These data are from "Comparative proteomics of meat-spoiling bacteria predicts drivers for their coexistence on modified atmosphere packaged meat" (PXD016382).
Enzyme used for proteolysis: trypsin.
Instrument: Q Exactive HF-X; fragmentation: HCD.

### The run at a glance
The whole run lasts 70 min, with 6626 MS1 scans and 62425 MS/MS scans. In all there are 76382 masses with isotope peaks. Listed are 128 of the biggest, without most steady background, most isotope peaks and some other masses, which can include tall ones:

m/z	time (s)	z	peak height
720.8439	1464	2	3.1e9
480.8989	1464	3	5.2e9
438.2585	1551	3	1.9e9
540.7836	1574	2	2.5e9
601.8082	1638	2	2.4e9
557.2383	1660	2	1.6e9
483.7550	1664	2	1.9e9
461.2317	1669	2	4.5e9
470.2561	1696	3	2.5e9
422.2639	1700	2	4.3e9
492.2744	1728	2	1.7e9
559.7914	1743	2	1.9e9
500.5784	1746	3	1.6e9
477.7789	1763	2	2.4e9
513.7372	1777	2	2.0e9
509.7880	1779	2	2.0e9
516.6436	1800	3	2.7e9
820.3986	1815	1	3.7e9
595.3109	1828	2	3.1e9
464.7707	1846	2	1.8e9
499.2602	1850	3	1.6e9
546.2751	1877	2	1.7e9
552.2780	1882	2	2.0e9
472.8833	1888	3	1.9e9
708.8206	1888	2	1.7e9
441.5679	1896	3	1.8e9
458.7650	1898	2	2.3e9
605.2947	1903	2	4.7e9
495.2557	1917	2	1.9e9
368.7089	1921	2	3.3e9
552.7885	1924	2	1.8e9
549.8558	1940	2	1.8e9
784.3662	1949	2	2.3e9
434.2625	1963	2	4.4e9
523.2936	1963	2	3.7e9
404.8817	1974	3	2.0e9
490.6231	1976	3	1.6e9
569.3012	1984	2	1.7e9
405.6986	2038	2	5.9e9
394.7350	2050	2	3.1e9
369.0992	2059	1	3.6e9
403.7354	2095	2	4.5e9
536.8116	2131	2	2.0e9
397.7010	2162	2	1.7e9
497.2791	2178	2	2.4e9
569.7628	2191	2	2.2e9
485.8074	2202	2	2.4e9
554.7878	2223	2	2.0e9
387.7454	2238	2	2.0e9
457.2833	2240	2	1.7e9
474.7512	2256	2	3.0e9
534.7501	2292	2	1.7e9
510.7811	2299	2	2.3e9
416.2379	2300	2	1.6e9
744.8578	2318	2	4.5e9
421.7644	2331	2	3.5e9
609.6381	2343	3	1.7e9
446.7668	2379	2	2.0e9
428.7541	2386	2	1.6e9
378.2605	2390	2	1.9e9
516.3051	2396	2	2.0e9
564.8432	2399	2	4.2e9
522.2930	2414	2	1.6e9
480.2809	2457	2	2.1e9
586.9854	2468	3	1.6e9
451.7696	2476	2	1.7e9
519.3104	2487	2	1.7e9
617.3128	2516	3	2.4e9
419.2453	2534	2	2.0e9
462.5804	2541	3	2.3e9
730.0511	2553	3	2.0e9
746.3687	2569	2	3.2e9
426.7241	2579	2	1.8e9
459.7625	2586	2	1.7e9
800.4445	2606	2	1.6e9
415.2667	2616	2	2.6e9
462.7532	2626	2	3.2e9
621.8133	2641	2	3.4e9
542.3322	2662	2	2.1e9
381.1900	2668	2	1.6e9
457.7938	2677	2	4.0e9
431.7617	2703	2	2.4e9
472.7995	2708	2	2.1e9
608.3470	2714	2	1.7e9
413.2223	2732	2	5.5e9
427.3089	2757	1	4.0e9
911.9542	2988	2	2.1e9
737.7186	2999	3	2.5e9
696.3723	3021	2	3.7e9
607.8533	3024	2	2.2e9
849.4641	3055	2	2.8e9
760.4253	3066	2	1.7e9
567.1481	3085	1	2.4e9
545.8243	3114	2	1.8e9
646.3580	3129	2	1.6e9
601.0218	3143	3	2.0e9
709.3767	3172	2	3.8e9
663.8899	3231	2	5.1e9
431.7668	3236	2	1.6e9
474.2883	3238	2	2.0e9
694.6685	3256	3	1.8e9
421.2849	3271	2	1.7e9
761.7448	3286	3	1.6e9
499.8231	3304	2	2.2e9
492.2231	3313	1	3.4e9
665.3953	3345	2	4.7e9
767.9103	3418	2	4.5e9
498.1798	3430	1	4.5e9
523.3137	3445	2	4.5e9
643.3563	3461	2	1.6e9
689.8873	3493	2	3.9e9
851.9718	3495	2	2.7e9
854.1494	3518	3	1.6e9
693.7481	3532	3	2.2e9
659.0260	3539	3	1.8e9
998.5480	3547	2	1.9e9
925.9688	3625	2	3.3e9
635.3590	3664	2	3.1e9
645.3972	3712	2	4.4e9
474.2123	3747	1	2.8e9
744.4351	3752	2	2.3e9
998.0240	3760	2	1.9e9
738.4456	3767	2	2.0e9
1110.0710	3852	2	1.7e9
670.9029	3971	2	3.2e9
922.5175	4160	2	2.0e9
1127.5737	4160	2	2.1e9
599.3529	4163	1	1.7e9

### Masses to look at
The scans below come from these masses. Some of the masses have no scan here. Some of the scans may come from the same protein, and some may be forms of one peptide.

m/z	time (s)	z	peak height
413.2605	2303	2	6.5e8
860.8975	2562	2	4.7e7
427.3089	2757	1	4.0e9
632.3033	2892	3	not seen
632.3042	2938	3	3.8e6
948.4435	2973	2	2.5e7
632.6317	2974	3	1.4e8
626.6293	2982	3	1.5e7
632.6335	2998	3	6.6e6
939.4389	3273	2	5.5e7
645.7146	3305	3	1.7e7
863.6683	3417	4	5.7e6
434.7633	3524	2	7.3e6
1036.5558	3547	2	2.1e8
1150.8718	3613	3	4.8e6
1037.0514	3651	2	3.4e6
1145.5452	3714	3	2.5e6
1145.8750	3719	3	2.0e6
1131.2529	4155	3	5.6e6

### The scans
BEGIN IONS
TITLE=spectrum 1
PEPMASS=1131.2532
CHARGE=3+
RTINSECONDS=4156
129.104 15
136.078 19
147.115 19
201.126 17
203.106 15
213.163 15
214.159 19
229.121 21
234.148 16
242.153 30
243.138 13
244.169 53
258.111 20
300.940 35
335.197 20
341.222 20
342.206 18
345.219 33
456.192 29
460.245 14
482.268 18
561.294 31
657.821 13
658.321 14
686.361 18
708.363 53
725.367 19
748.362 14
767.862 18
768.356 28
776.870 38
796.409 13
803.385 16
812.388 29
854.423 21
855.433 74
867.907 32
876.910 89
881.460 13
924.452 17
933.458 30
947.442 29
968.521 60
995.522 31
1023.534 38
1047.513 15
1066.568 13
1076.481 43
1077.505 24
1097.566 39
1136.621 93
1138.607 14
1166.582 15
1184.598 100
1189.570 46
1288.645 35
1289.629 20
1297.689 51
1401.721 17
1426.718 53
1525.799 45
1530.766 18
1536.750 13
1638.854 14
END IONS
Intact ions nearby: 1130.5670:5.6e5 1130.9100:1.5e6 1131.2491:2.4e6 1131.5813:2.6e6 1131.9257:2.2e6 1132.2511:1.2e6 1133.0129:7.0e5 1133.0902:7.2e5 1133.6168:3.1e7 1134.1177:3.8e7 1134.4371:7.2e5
Shortlist:
1. VLANRNPEELPWGDLGVEIVLEC(cam)TGFFTSK via the M+1 peak	0.99
What each peak is:
m/z 147.115: y1
m/z 234.148: y2
m/z 335.197: y3
m/z 482.268: y4
m/z 686.361: y6
m/z 947.442: y8
m/z 1076.481: y9
m/z 1189.570: y10
m/z 1288.645: y11
m/z 1401.721: y12
m/z 1530.766: y13
m/z 213.163: b2
m/z 1023.534: b9
m/z 1136.621: b10
m/z 796.409: b14++
m/z 881.460: b16++
m/z 995.522: b18++
m/z 129.104: y1-H2O
m/z 342.206: int(VEI)
m/z 456.192: int(PWGD)

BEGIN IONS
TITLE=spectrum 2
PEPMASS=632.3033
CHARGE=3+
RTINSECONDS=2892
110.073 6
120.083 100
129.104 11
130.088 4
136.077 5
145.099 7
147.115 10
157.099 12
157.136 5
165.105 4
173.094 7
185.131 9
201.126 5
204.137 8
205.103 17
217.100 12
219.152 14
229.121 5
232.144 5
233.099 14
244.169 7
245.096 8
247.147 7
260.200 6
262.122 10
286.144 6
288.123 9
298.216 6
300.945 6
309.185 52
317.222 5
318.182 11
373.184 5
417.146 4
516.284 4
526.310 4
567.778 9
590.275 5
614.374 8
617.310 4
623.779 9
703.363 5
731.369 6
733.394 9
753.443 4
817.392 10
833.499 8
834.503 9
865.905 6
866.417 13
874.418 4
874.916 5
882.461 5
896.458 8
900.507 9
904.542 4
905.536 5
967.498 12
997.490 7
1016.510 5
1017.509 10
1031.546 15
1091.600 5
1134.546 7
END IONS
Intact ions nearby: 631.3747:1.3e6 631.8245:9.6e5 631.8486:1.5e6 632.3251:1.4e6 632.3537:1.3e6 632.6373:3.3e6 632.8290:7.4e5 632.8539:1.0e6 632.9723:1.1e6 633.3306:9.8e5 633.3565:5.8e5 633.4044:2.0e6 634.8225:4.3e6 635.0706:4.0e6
Shortlist:
1. FNGDVEVHDGFFNVNGK	0.99
What each peak is:
m/z 147.115: y1
m/z 204.137: y2
m/z 318.182: y3
m/z 882.461: y8
m/z 997.490: y9
m/z 1134.546: y10
m/z 567.778: y10++
m/z 617.310: y11++
m/z 731.369: y13++
m/z 817.392: y15++
m/z 874.418: y16++
m/z 262.122: b2
m/z 129.104: y1-H2O
m/z 130.088: y1-NH3
m/z 865.905: y16-NH3++
m/z 245.096: b2-NH3
m/z 417.146: b4-NH3
m/z 110.073: imm. H
m/z 120.083: imm. F
m/z 874.916: y16++ isotope

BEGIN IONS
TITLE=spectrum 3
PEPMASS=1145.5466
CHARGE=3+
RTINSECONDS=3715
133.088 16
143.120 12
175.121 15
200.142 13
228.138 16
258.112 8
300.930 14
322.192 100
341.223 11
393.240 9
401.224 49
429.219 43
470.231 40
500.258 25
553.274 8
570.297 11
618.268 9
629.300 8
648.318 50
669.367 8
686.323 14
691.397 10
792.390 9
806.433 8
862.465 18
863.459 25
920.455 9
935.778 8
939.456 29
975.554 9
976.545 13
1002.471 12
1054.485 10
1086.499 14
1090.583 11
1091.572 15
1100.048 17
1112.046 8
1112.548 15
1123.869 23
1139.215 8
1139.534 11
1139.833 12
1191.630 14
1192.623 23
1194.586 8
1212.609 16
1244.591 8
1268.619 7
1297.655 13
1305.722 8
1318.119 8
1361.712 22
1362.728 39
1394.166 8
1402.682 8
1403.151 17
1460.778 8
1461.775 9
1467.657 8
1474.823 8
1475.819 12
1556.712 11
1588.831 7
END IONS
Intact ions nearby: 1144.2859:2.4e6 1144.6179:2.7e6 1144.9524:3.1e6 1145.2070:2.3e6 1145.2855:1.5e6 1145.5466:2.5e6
Shortlist:
1. EFGIAEGLMTTIHAYTGDQMTLDGPHPGGDFR	0.60
2. something unlisted	0.40
What each peak is:
m/z 175.121: y1
m/z 322.192: y2
m/z 648.318: y6
m/z 939.456: y9
m/z 470.231: y9++
m/z 1054.485: y10
m/z 1268.619: y12
m/z 1086.499: y20++
m/z 1394.166: b26++
m/z 429.219: b4-H2O
m/z 500.258: b5-H2O
m/z 629.300: b6-H2O
m/z 686.323: b7-H2O
m/z 1139.534: precursor-H2O+++
m/z 258.112: int(AEG)

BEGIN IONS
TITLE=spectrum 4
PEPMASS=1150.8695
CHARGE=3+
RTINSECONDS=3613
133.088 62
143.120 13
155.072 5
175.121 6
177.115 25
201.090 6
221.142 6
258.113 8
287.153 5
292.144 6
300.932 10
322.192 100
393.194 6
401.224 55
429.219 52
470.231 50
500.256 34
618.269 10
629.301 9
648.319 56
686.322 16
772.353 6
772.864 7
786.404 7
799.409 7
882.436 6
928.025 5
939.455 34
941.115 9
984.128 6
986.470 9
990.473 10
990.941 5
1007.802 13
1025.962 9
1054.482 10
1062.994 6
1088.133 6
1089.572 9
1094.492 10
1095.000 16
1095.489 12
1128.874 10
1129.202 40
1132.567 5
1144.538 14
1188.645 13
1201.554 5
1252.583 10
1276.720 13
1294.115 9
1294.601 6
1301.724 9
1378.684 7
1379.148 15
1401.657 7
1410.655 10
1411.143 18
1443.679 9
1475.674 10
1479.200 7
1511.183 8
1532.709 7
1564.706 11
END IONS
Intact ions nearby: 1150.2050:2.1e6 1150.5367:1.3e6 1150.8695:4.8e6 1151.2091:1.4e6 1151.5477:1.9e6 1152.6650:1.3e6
Shortlist:
1. EFGIAEGLMTTIHAYTGDQM(ox)TLDGPHPGGDFR	0.90
What each peak is:
m/z 175.121: y1
m/z 322.192: y2
m/z 648.319: y6
m/z 393.194: y7++
m/z 882.436: y8
m/z 939.455: y9
m/z 470.231: y9++
m/z 1054.482: y10
m/z 1025.962: y19++
m/z 1094.492: y20++
m/z 1201.554: y22++
m/z 1479.200: b28++
m/z 429.219: b4-H2O
m/z 500.256: b5-H2O
m/z 629.301: b6-H2O
m/z 686.322: b7-H2O
m/z 799.409: b8-H2O
m/z 201.090: int(AE)
m/z 258.113: int(AEG)
m/z 292.144: int(GPH)
m/z 1095.000: y20++ isotope

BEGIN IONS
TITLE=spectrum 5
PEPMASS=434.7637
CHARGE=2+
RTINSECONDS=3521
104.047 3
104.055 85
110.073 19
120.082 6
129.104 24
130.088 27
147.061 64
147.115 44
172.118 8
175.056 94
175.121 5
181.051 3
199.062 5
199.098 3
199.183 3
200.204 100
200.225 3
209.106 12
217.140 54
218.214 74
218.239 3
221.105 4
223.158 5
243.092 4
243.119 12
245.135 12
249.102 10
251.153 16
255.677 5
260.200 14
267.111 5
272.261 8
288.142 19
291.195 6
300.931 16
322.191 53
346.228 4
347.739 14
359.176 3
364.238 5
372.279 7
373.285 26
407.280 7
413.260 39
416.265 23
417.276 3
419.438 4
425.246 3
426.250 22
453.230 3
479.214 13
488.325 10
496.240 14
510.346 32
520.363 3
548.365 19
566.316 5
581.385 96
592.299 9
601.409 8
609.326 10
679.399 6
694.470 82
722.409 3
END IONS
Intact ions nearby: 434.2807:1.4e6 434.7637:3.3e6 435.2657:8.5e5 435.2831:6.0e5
Shortlist:
1. (carb)-MLAHLLK	0.90
What each peak is:
m/z 147.115: y1
m/z 260.200: y2
m/z 373.285: y3
m/z 510.346: y4
m/z 255.677: y4++
m/z 581.385: y5
m/z 291.195: y5++
m/z 694.470: y6
m/z 347.739: y6++
m/z 175.056: b1
m/z 288.142: b2
m/z 359.176: b3
m/z 496.240: b4
m/z 609.326: b5
m/z 722.409: b6
m/z 129.104: y1-H2O
m/z 130.088: y1-NH3
m/z 147.061: a1
m/z 426.250: precursor-NH3++
m/z 209.106: int(AH)
m/z 223.158: int(HL-CO)
m/z 251.153: int(HL)
m/z 322.191: int(LAH)
m/z 364.238: int(HLL)
m/z 104.055: imm. M
m/z 110.073: imm. H

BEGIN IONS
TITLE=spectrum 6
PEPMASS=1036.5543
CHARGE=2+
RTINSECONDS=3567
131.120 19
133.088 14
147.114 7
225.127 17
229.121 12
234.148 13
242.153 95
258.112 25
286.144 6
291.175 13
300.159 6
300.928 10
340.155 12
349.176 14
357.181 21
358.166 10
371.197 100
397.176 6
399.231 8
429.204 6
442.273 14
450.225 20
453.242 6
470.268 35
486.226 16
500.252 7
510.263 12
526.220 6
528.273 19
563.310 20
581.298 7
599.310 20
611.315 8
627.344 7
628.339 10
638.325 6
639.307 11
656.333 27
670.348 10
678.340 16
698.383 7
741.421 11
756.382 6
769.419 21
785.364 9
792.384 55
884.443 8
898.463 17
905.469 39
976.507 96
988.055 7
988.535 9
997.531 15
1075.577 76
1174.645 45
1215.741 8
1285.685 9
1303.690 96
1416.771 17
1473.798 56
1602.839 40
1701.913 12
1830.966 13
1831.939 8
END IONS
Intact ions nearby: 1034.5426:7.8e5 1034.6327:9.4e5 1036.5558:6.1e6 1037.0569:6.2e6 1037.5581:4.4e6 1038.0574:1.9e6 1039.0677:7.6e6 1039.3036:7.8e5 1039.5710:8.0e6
Shortlist:
1. IQEVEGIEVVAINDLTDSK	0.99
What each peak is:
m/z 147.114: y1
m/z 234.148: y2
m/z 349.176: y3
m/z 450.225: y4
m/z 563.310: y5
m/z 678.340: y6
m/z 792.384: y7
m/z 905.469: y8
m/z 976.507: y9
m/z 1075.577: y10
m/z 1174.645: y11
m/z 1303.690: y12
m/z 1416.771: y13
m/z 1473.798: y14
m/z 1602.839: y15
m/z 1701.913: y16
m/z 1830.966: y17
m/z 242.153: b2
m/z 371.197: b3
m/z 470.268: b4
m/z 599.310: b5
m/z 656.333: b6
m/z 769.419: b7
m/z 898.463: b8
m/z 997.531: b9
m/z 1285.685: y12-H2O
m/z 225.127: b2-NH3
m/z 453.242: b4-NH3
m/z 581.298: b5-H2O
m/z 638.325: b6-H2O
m/z 639.307: b6-NH3
m/z 442.273: a4
m/z 628.339: a6
m/z 741.421: a7
m/z 229.121: int(EV)
m/z 258.112: int(QE)
m/z 286.144: int(VEG)
m/z 300.159: int(EGI)
m/z 340.155: int(EVE-H2O)
m/z 357.181: int(QEV)
m/z 358.166: int(EVE)
m/z 399.231: int(VEGI)
m/z 429.204: int(EGIE)
m/z 486.226: int(QEVE)

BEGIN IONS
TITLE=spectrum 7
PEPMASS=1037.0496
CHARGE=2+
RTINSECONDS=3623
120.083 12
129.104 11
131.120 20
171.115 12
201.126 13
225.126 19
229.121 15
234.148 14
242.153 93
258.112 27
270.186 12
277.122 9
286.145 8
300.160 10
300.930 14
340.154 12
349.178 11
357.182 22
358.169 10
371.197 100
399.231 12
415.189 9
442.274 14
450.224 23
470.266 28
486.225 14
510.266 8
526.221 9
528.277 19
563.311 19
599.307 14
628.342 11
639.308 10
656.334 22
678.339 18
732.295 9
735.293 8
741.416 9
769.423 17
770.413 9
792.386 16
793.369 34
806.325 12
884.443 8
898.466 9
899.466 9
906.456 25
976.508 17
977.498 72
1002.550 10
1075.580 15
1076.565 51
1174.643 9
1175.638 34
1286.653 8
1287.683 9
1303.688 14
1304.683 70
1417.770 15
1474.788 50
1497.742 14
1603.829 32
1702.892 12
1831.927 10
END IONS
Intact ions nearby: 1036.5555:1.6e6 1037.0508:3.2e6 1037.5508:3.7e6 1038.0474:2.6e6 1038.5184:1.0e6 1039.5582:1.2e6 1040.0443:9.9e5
Against scan 6, the neutral mass is about 0.99 Da heavier. Recurring here: scan 6's b6, b7, b8, y2, y3, y4, y5 and y6. Moved by the same mass: scan 6's y7 to 793.369, y8 to 906.456, y9 to 977.498, y10 to 1076.565, y11 to 1175.638.
Shortlist:
1. IQEVEGIEVVAIN(deam)DLTDSK	0.98
What each peak is:
m/z 234.148: y2
m/z 349.178: y3
m/z 450.224: y4
m/z 563.311: y5
m/z 678.339: y6
m/z 793.369: y7
m/z 906.456: y8
m/z 977.498: y9
m/z 1076.565: y10
m/z 1175.638: y11
m/z 1304.683: y12
m/z 1417.770: y13
m/z 1474.788: y14
m/z 1603.829: y15
m/z 1702.892: y16
m/z 1831.927: y17
m/z 242.153: b2
m/z 371.197: b3
m/z 470.266: b4
m/z 599.307: b5
m/z 656.334: b6
m/z 769.423: b7
m/z 898.466: b8
m/z 129.104: y1-H2O
m/z 1286.653: y12-H2O
m/z 225.126: b2-NH3
m/z 639.308: b6-NH3
m/z 442.274: a4
m/z 628.342: a6
m/z 171.115: int(GI)
m/z 201.126: int(EV-CO)
m/z 229.121: int(EV)
m/z 258.112: int(QE)
m/z 270.186: int(VVA)
m/z 286.145: int(VEG)
m/z 300.160: int(EGI)
m/z 340.154: int(EVE-H2O)
m/z 357.182: int(QEV)
m/z 358.169: int(EVE)
m/z 399.231: int(VEGI)
m/z 415.189: int(EVEG)
m/z 486.225: int(QEVE)
m/z 899.466: b8 isotope

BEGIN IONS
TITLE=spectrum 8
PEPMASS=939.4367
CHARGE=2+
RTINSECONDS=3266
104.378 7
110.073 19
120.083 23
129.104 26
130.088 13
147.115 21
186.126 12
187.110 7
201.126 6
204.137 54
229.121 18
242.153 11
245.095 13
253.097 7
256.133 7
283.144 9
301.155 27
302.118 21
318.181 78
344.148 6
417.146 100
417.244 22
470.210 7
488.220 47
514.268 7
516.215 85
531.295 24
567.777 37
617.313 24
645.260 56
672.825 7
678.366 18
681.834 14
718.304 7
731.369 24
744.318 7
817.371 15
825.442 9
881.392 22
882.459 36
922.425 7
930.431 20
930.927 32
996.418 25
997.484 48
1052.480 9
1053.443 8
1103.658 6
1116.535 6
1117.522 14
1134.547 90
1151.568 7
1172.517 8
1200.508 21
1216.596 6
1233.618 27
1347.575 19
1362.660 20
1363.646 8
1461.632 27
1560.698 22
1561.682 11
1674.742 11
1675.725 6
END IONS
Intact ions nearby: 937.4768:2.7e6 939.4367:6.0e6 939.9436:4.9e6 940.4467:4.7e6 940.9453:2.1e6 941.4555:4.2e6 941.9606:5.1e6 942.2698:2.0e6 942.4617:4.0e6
Compared with scan 2, the neutral mass is about 17.03 Da lighter. Shared peaks include scan 2's y2, y3, y8, y9, y10, y10++, y11++ and y13++. Moved by the same mass: scan 2's b2 to 245.095.
Shortlist:
1. FN(-nh3)GDVEVHDGFFNVNGK	0.75
2. something unlisted	0.25
What each peak is:
m/z 147.115: y1
m/z 204.137: y2
m/z 318.181: y3
m/z 531.295: y5
m/z 678.366: y6
m/z 825.442: y7
m/z 882.459: y8
m/z 997.484: y9
m/z 1134.547: y10
m/z 567.777: y10++
m/z 1233.618: y11
m/z 617.313: y11++
m/z 1362.660: y12
m/z 681.834: y12++
m/z 731.369: y13++
m/z 245.095: b2
m/z 302.118: b3
m/z 417.146: b4
m/z 516.215: b5
m/z 645.260: b6
m/z 881.392: b8
m/z 996.418: b9
m/z 1053.443: b10
m/z 1200.508: b11
m/z 1347.575: b12
m/z 1461.632: b13
m/z 1560.698: b14
m/z 1674.742: b15
m/z 129.104: y1-H2O
m/z 130.088: y1-NH3
m/z 186.126: y2-H2O
m/z 187.110: y2-NH3
m/z 301.155: y3-NH3
m/z 514.268: y5-NH3
m/z 1116.535: y10-H2O
m/z 1117.522: y10-NH3
m/z 1216.596: y11-NH3
m/z 672.825: y12-H2O++
m/z 488.220: a5
m/z 1172.517: a11
m/z 930.431: precursor-H2O++
m/z 930.927: precursor-NH3++
m/z 201.126: int(VE-CO)
m/z 229.121: int(VE)
m/z 253.097: int(HD)
m/z 344.148: int(DVE)
m/z 110.073: imm. H
m/z 120.083: imm. F

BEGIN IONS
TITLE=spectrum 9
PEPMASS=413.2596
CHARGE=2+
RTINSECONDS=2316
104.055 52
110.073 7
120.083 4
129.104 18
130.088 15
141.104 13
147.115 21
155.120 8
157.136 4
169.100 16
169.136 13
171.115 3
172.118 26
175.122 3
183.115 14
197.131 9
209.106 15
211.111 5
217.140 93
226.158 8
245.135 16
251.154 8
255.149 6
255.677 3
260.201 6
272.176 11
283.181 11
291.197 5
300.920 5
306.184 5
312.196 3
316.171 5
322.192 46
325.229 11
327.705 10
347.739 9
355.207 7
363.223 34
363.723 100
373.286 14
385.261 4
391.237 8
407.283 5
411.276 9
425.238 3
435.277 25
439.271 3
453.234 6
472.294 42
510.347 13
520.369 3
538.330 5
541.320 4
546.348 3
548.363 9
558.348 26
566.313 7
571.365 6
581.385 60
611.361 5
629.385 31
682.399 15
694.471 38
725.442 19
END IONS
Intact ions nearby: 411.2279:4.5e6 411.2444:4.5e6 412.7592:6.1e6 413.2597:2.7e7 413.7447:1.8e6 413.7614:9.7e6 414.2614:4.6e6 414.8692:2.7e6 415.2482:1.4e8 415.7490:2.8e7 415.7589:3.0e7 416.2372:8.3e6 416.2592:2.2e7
Compared with scan 5, the neutral mass is about 43.01 Da lighter. The peaks in common include scan 5's y2, y3, y4, y4++, y5, y5++, y6 and y6++. Shifted by that mass: that scan's b2 to 245.135, b3 to 316.171, b4 to 453.234.
Shortlist:
1. MLAHLLK	0.99
What each peak is:
m/z 147.115: y1
m/z 260.201: y2
m/z 373.286: y3
m/z 510.347: y4
m/z 255.677: y4++
m/z 581.385: y5
m/z 291.197: y5++
m/z 694.471: y6
m/z 347.739: y6++
m/z 245.135: b2
m/z 316.171: b3
m/z 453.234: b4
m/z 129.104: y1-H2O
m/z 130.088: y1-NH3
m/z 217.140: a2
m/z 425.238: a4
m/z 322.192: int(LAH)
m/z 435.277: int(LAHL)
m/z 104.055: imm. M
m/z 110.073: imm. H

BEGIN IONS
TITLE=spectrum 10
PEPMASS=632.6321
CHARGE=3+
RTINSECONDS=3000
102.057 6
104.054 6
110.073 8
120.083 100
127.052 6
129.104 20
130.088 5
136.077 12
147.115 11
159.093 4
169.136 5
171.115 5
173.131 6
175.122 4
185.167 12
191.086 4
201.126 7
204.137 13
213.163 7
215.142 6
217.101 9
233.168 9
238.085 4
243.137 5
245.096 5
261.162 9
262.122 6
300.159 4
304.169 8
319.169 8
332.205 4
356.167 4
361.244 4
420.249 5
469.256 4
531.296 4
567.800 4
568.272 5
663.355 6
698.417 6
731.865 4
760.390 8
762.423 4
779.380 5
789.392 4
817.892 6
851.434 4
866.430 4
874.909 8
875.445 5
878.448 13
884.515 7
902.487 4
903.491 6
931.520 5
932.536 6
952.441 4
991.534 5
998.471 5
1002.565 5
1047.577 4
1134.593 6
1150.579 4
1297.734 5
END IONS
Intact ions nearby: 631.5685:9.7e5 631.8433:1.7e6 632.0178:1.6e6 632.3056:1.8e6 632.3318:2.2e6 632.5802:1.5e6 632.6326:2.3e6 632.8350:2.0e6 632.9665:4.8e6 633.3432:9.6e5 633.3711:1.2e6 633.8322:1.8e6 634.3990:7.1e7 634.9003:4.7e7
Relative to scan 2, the neutral mass is about 0.99 Da heavier. Recurring here: that scan's b2, y1 and y2. Moved by the same mass, divided by the ion's charge: that scan's y3 to 319.169, y9 to 998.471, y10++ to 568.272, y13++ to 731.865, y15++ to 817.892.
Shortlist:
1. FNGDVEVHDGFFNVN(deam)GK	0.85
2. something unlisted	0.15
What each peak is:
m/z 147.115: y1
m/z 204.137: y2
m/z 319.169: y3
m/z 998.471: y9
m/z 568.272: y10++
m/z 731.865: y13++
m/z 817.892: y15++
m/z 874.909: y16++
m/z 262.122: b2
m/z 129.104: y1-H2O
m/z 130.088: y1-NH3
m/z 245.096: b2-NH3
m/z 102.057: imm. E
m/z 110.073: imm. H
m/z 120.083: imm. F

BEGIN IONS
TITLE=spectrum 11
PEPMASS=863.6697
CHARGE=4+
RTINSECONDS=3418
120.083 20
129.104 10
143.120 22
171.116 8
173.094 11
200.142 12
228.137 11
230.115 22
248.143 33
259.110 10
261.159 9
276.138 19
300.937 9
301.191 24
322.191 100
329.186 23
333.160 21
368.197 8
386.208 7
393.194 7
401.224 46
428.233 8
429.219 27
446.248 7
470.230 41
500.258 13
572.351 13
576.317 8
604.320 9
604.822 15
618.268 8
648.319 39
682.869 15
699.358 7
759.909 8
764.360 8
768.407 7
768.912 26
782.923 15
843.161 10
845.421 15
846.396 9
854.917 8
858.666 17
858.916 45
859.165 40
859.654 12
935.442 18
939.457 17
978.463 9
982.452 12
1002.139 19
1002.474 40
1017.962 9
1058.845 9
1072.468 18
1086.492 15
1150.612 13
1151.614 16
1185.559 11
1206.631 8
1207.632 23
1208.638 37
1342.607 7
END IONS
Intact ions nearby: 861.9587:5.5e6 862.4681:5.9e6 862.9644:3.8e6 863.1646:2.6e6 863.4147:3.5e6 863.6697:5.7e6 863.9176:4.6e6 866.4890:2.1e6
Shortlist:
1. EFGIAEGLM(ox)TTIHAYTGDQMTLDGPHPGGDFR via the M+1 peak	0.90
What each peak is:
m/z 322.191: y2
m/z 276.138: y5++
m/z 648.319: y6
m/z 393.194: y7++
m/z 939.457: y9
m/z 470.230: y9++
m/z 764.360: y14++
m/z 982.452: y18++
m/z 1017.962: y19++
m/z 1086.492: y20++
m/z 935.442: y26+++
m/z 978.463: y27+++
m/z 1002.139: y28+++
m/z 1058.845: y30+++
m/z 259.110: b2-H2O
m/z 429.219: b4-H2O
m/z 500.258: b5-H2O
m/z 858.916: precursor-H2O++++
m/z 859.165: precursor-NH3++++
m/z 120.083: imm. F
m/z 1002.474: y28+++ isotope

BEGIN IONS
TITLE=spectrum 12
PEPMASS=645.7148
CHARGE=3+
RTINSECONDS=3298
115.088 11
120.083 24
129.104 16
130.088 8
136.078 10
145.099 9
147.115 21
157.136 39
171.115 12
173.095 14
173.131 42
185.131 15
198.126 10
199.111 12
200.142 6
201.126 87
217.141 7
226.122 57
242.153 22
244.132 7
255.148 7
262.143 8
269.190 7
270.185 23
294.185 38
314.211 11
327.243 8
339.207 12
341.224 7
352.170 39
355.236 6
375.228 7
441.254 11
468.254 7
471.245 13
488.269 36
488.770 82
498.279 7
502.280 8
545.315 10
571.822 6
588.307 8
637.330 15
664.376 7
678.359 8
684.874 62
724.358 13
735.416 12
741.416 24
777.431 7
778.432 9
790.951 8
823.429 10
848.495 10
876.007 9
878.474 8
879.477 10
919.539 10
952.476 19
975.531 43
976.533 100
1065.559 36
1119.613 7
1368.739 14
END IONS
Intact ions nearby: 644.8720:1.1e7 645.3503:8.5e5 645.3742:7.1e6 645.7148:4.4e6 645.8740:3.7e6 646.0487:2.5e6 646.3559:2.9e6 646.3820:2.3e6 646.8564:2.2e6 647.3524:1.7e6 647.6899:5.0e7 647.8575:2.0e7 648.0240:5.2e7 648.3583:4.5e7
Shortlist:
1. AIGLVIPELNGKLDGAAQR	0.90
What each peak is:
m/z 502.280: y5
m/z 571.822: y11++
m/z 1368.739: y13
m/z 684.874: y13++
m/z 741.416: y14++
m/z 790.951: y15++
m/z 876.007: y17++
m/z 185.131: b2
m/z 242.153: b3
m/z 355.236: b4
m/z 157.136: a2
m/z 327.243: a4
Probably co-isolated: TAAEALAFAEAVK, charge 2, m/z 646.35; its peaks: y1 147.115, b2 173.095, b3 244.132, y6 664.376, y7 735.416, y8 848.495, y9 919.539, y11 1119.613

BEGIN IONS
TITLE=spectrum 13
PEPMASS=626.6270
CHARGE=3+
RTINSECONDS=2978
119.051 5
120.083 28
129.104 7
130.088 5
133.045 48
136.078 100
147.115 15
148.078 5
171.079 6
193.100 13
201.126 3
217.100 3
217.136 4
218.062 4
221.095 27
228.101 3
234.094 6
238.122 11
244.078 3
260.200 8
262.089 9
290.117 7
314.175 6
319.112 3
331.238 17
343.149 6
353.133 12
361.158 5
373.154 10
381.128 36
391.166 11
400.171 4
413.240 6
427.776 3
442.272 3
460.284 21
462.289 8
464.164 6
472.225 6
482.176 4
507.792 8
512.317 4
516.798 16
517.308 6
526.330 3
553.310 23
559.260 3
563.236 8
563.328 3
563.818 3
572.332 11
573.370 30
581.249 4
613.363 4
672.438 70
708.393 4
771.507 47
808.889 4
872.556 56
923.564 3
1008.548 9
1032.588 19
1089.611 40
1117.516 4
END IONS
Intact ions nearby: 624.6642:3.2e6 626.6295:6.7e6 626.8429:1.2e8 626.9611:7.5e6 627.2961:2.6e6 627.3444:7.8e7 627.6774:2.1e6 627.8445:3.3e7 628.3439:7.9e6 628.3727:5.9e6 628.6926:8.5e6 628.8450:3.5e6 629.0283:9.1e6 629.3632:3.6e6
Shortlist: no confident match

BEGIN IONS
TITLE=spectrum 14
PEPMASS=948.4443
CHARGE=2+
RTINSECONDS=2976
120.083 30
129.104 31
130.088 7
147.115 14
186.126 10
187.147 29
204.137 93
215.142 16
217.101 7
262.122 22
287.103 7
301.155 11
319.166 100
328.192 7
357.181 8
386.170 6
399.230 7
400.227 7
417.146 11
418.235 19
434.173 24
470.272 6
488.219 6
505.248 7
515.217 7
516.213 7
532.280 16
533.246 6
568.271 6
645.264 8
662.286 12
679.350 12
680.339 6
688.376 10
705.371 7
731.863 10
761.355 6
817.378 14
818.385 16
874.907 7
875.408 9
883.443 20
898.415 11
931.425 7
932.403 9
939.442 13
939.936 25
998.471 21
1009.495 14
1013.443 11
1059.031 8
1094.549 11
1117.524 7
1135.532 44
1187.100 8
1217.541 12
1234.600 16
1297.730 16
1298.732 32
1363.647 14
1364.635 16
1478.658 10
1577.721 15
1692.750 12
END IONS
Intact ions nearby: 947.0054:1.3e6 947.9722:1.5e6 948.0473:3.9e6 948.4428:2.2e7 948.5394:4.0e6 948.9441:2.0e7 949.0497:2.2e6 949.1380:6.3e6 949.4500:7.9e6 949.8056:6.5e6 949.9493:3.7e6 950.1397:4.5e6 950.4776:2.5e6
The same neutral mass as scan 10, at another charge and at about the same time. The peaks in common include that scan's b2, y1, y2, y3, y9, y10++, y13++ and y16++.
Shortlist:
1. FNGDVEVHDGFFNVN(deam)GK	0.99
What each peak is:
m/z 147.115: y1
m/z 204.137: y2
m/z 319.166: y3
m/z 418.235: y4
m/z 532.280: y5
m/z 679.350: y6
m/z 883.443: y8
m/z 998.471: y9
m/z 1135.532: y10
m/z 568.271: y10++
m/z 1234.600: y11
m/z 1363.647: y12
m/z 731.863: y13++
m/z 874.907: y16++
m/z 262.122: b2
m/z 434.173: b4
m/z 533.246: b5
m/z 662.286: b6
m/z 761.355: b7
m/z 898.415: b8
m/z 1013.443: b9
m/z 1217.541: b11
m/z 1478.658: b13
m/z 1577.721: b14
m/z 1692.750: b15
m/z 129.104: y1-H2O
m/z 130.088: y1-NH3
m/z 186.126: y2-H2O
m/z 301.155: y3-H2O
m/z 400.227: y4-H2O
m/z 1117.524: y10-H2O
m/z 417.146: b4-NH3
m/z 516.213: b5-NH3
m/z 645.264: b6-NH3
m/z 505.248: a5
m/z 939.442: precursor-H2O++
m/z 939.936: precursor-NH3++
m/z 287.103: int(NGD)
m/z 328.192: int(VEV)
m/z 386.170: int(NGDV)
m/z 120.083: imm. F
m/z 875.408: y16++ isotope

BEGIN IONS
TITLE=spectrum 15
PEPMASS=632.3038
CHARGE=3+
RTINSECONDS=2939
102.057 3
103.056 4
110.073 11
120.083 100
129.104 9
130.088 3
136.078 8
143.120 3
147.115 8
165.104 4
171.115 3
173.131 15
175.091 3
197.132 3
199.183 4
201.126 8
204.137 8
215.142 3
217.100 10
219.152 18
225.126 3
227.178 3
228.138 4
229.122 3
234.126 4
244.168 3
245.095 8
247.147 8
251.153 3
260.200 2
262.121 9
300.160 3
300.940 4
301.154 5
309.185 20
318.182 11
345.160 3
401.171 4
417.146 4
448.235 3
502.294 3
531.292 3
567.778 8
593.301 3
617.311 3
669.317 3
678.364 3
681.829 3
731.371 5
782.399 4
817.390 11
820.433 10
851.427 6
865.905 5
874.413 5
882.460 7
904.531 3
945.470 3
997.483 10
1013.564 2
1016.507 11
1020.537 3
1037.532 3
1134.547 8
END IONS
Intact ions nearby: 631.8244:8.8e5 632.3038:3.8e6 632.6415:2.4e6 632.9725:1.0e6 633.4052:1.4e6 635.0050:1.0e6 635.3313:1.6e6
The same precursor as scan 2. The peaks in common include scan 2's y8, y9, y10, y10++, y11++, y13++, y15++ and y16++.
Shortlist:
1. FNGDVEVHDGFFNVNGK	0.99
What each peak is:
m/z 147.115: y1
m/z 204.137: y2
m/z 318.182: y3
m/z 531.292: y5
m/z 678.364: y6
m/z 882.460: y8
m/z 997.483: y9
m/z 1134.547: y10
m/z 567.778: y10++
m/z 617.311: y11++
m/z 681.829: y12++
m/z 731.371: y13++
m/z 817.390: y15++
m/z 874.413: y16++
m/z 262.121: b2
m/z 129.104: y1-H2O
m/z 130.088: y1-NH3
m/z 301.154: y3-NH3
m/z 865.905: y16-NH3++
m/z 245.095: b2-NH3
m/z 417.146: b4-NH3
m/z 234.126: a2
m/z 201.126: int(VE-CO)
m/z 229.122: int(VE)
m/z 401.171: int(GDVE)
m/z 102.057: imm. E
m/z 110.073: imm. H
m/z 120.083: imm. F

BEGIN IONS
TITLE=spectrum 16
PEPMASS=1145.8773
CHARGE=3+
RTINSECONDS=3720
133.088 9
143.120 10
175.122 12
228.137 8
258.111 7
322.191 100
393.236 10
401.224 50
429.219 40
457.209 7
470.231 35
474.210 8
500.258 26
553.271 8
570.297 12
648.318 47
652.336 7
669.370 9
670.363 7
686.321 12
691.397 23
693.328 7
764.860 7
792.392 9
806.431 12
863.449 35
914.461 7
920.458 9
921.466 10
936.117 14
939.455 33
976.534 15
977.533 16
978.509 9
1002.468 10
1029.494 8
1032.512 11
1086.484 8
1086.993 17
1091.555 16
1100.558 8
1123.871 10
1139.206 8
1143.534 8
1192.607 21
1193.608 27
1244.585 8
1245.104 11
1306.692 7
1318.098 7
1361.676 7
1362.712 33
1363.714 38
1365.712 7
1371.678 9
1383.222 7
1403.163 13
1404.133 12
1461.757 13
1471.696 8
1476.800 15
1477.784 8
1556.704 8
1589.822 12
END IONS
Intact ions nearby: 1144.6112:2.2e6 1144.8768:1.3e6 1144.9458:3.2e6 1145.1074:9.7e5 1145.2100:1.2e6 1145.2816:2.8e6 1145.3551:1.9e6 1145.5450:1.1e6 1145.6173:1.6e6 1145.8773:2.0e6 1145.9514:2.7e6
Relative to scan 4, the neutral mass is about 14.98 Da lighter. The peaks in common include scan 4's y1, y2, y6, y9 and y9++. Shifted by that mass, divided by the ion's charge: scan 4's b28++ to 1471.696, y20++ to 1086.993.
Shortlist:
1. EFGIAEGLMTTIHAYTGDQ(deam)MTLDGPHPGGDFR	0.80
2. something unlisted	0.20
What each peak is:
m/z 175.122: y1
m/z 322.191: y2
m/z 648.318: y6
m/z 939.455: y9
m/z 470.231: y9++
m/z 764.860: y14++
m/z 1086.993: y20++
m/z 1143.534: y21++
m/z 1244.585: y23++
m/z 1471.696: b28++
m/z 429.219: b4-H2O
m/z 500.258: b5-H2O
m/z 686.321: b7-H2O
m/z 258.111: int(AEG)

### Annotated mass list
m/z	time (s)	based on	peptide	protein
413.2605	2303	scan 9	MLAHLLK	gap
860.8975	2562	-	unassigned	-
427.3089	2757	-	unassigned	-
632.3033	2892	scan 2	FNGDVEVHDGFFNVNGK	gap
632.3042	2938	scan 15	FNGDVEVHDGFFNVNGK	gap
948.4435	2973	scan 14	FNGDVEVHDGFFNVN(deam)GK	gap
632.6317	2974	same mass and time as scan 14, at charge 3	FNGDVEVHDGFFNVN(deam)GK	gap
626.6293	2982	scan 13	unassigned	-
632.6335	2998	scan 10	FNGDVEVHDGFFNVN(deam)GK	gap
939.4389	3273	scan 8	FN(-nh3)GDVEVHDGFFNVNGK (uncertain)	gap, if the peptide is right
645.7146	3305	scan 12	AIGLVIPELNGKLDGAAQR	gap
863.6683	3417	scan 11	EFGIAEGLM(ox)TTIHAYTGDQMTLDGPHPGGDFR via the M+1 peak	gap
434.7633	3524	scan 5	(carb)-MLAHLLK	gap
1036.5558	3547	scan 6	IQEVEGIEVVAINDLTDSK	gap
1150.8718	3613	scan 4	EFGIAEGLMTTIHAYTGDQM(ox)TLDGPHPGGDFR	gap
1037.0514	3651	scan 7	IQEVEGIEVVAIN(deam)DLTDSK	gap
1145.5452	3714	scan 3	EFGIAEGLMTTIHAYTGDQMTLDGPHPGGDFR (uncertain)	gap, if the peptide is right
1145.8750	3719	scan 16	EFGIAEGLMTTIHAYTGDQ(deam)MTLDGPHPGGDFR (uncertain)	gap, if the peptide is right
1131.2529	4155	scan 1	VLANRNPEELPWGDLGVEIVLEC(cam)TGFFTSK via the M+1 peak	gap

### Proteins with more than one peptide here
- Scans 1, 2, 4, 5, 6, 7, 9, 10, 11, 12, 14 and 15: 6 peptides of Glyceraldehyde-3-phosphate dehydrogenase (gap, A0AAW9JVP1). These scans cover residues 21-46, 54-70, 74-103, 166-197 and 216-234 of its 335 residues. Scans 3, 8 and 16 may belong here too.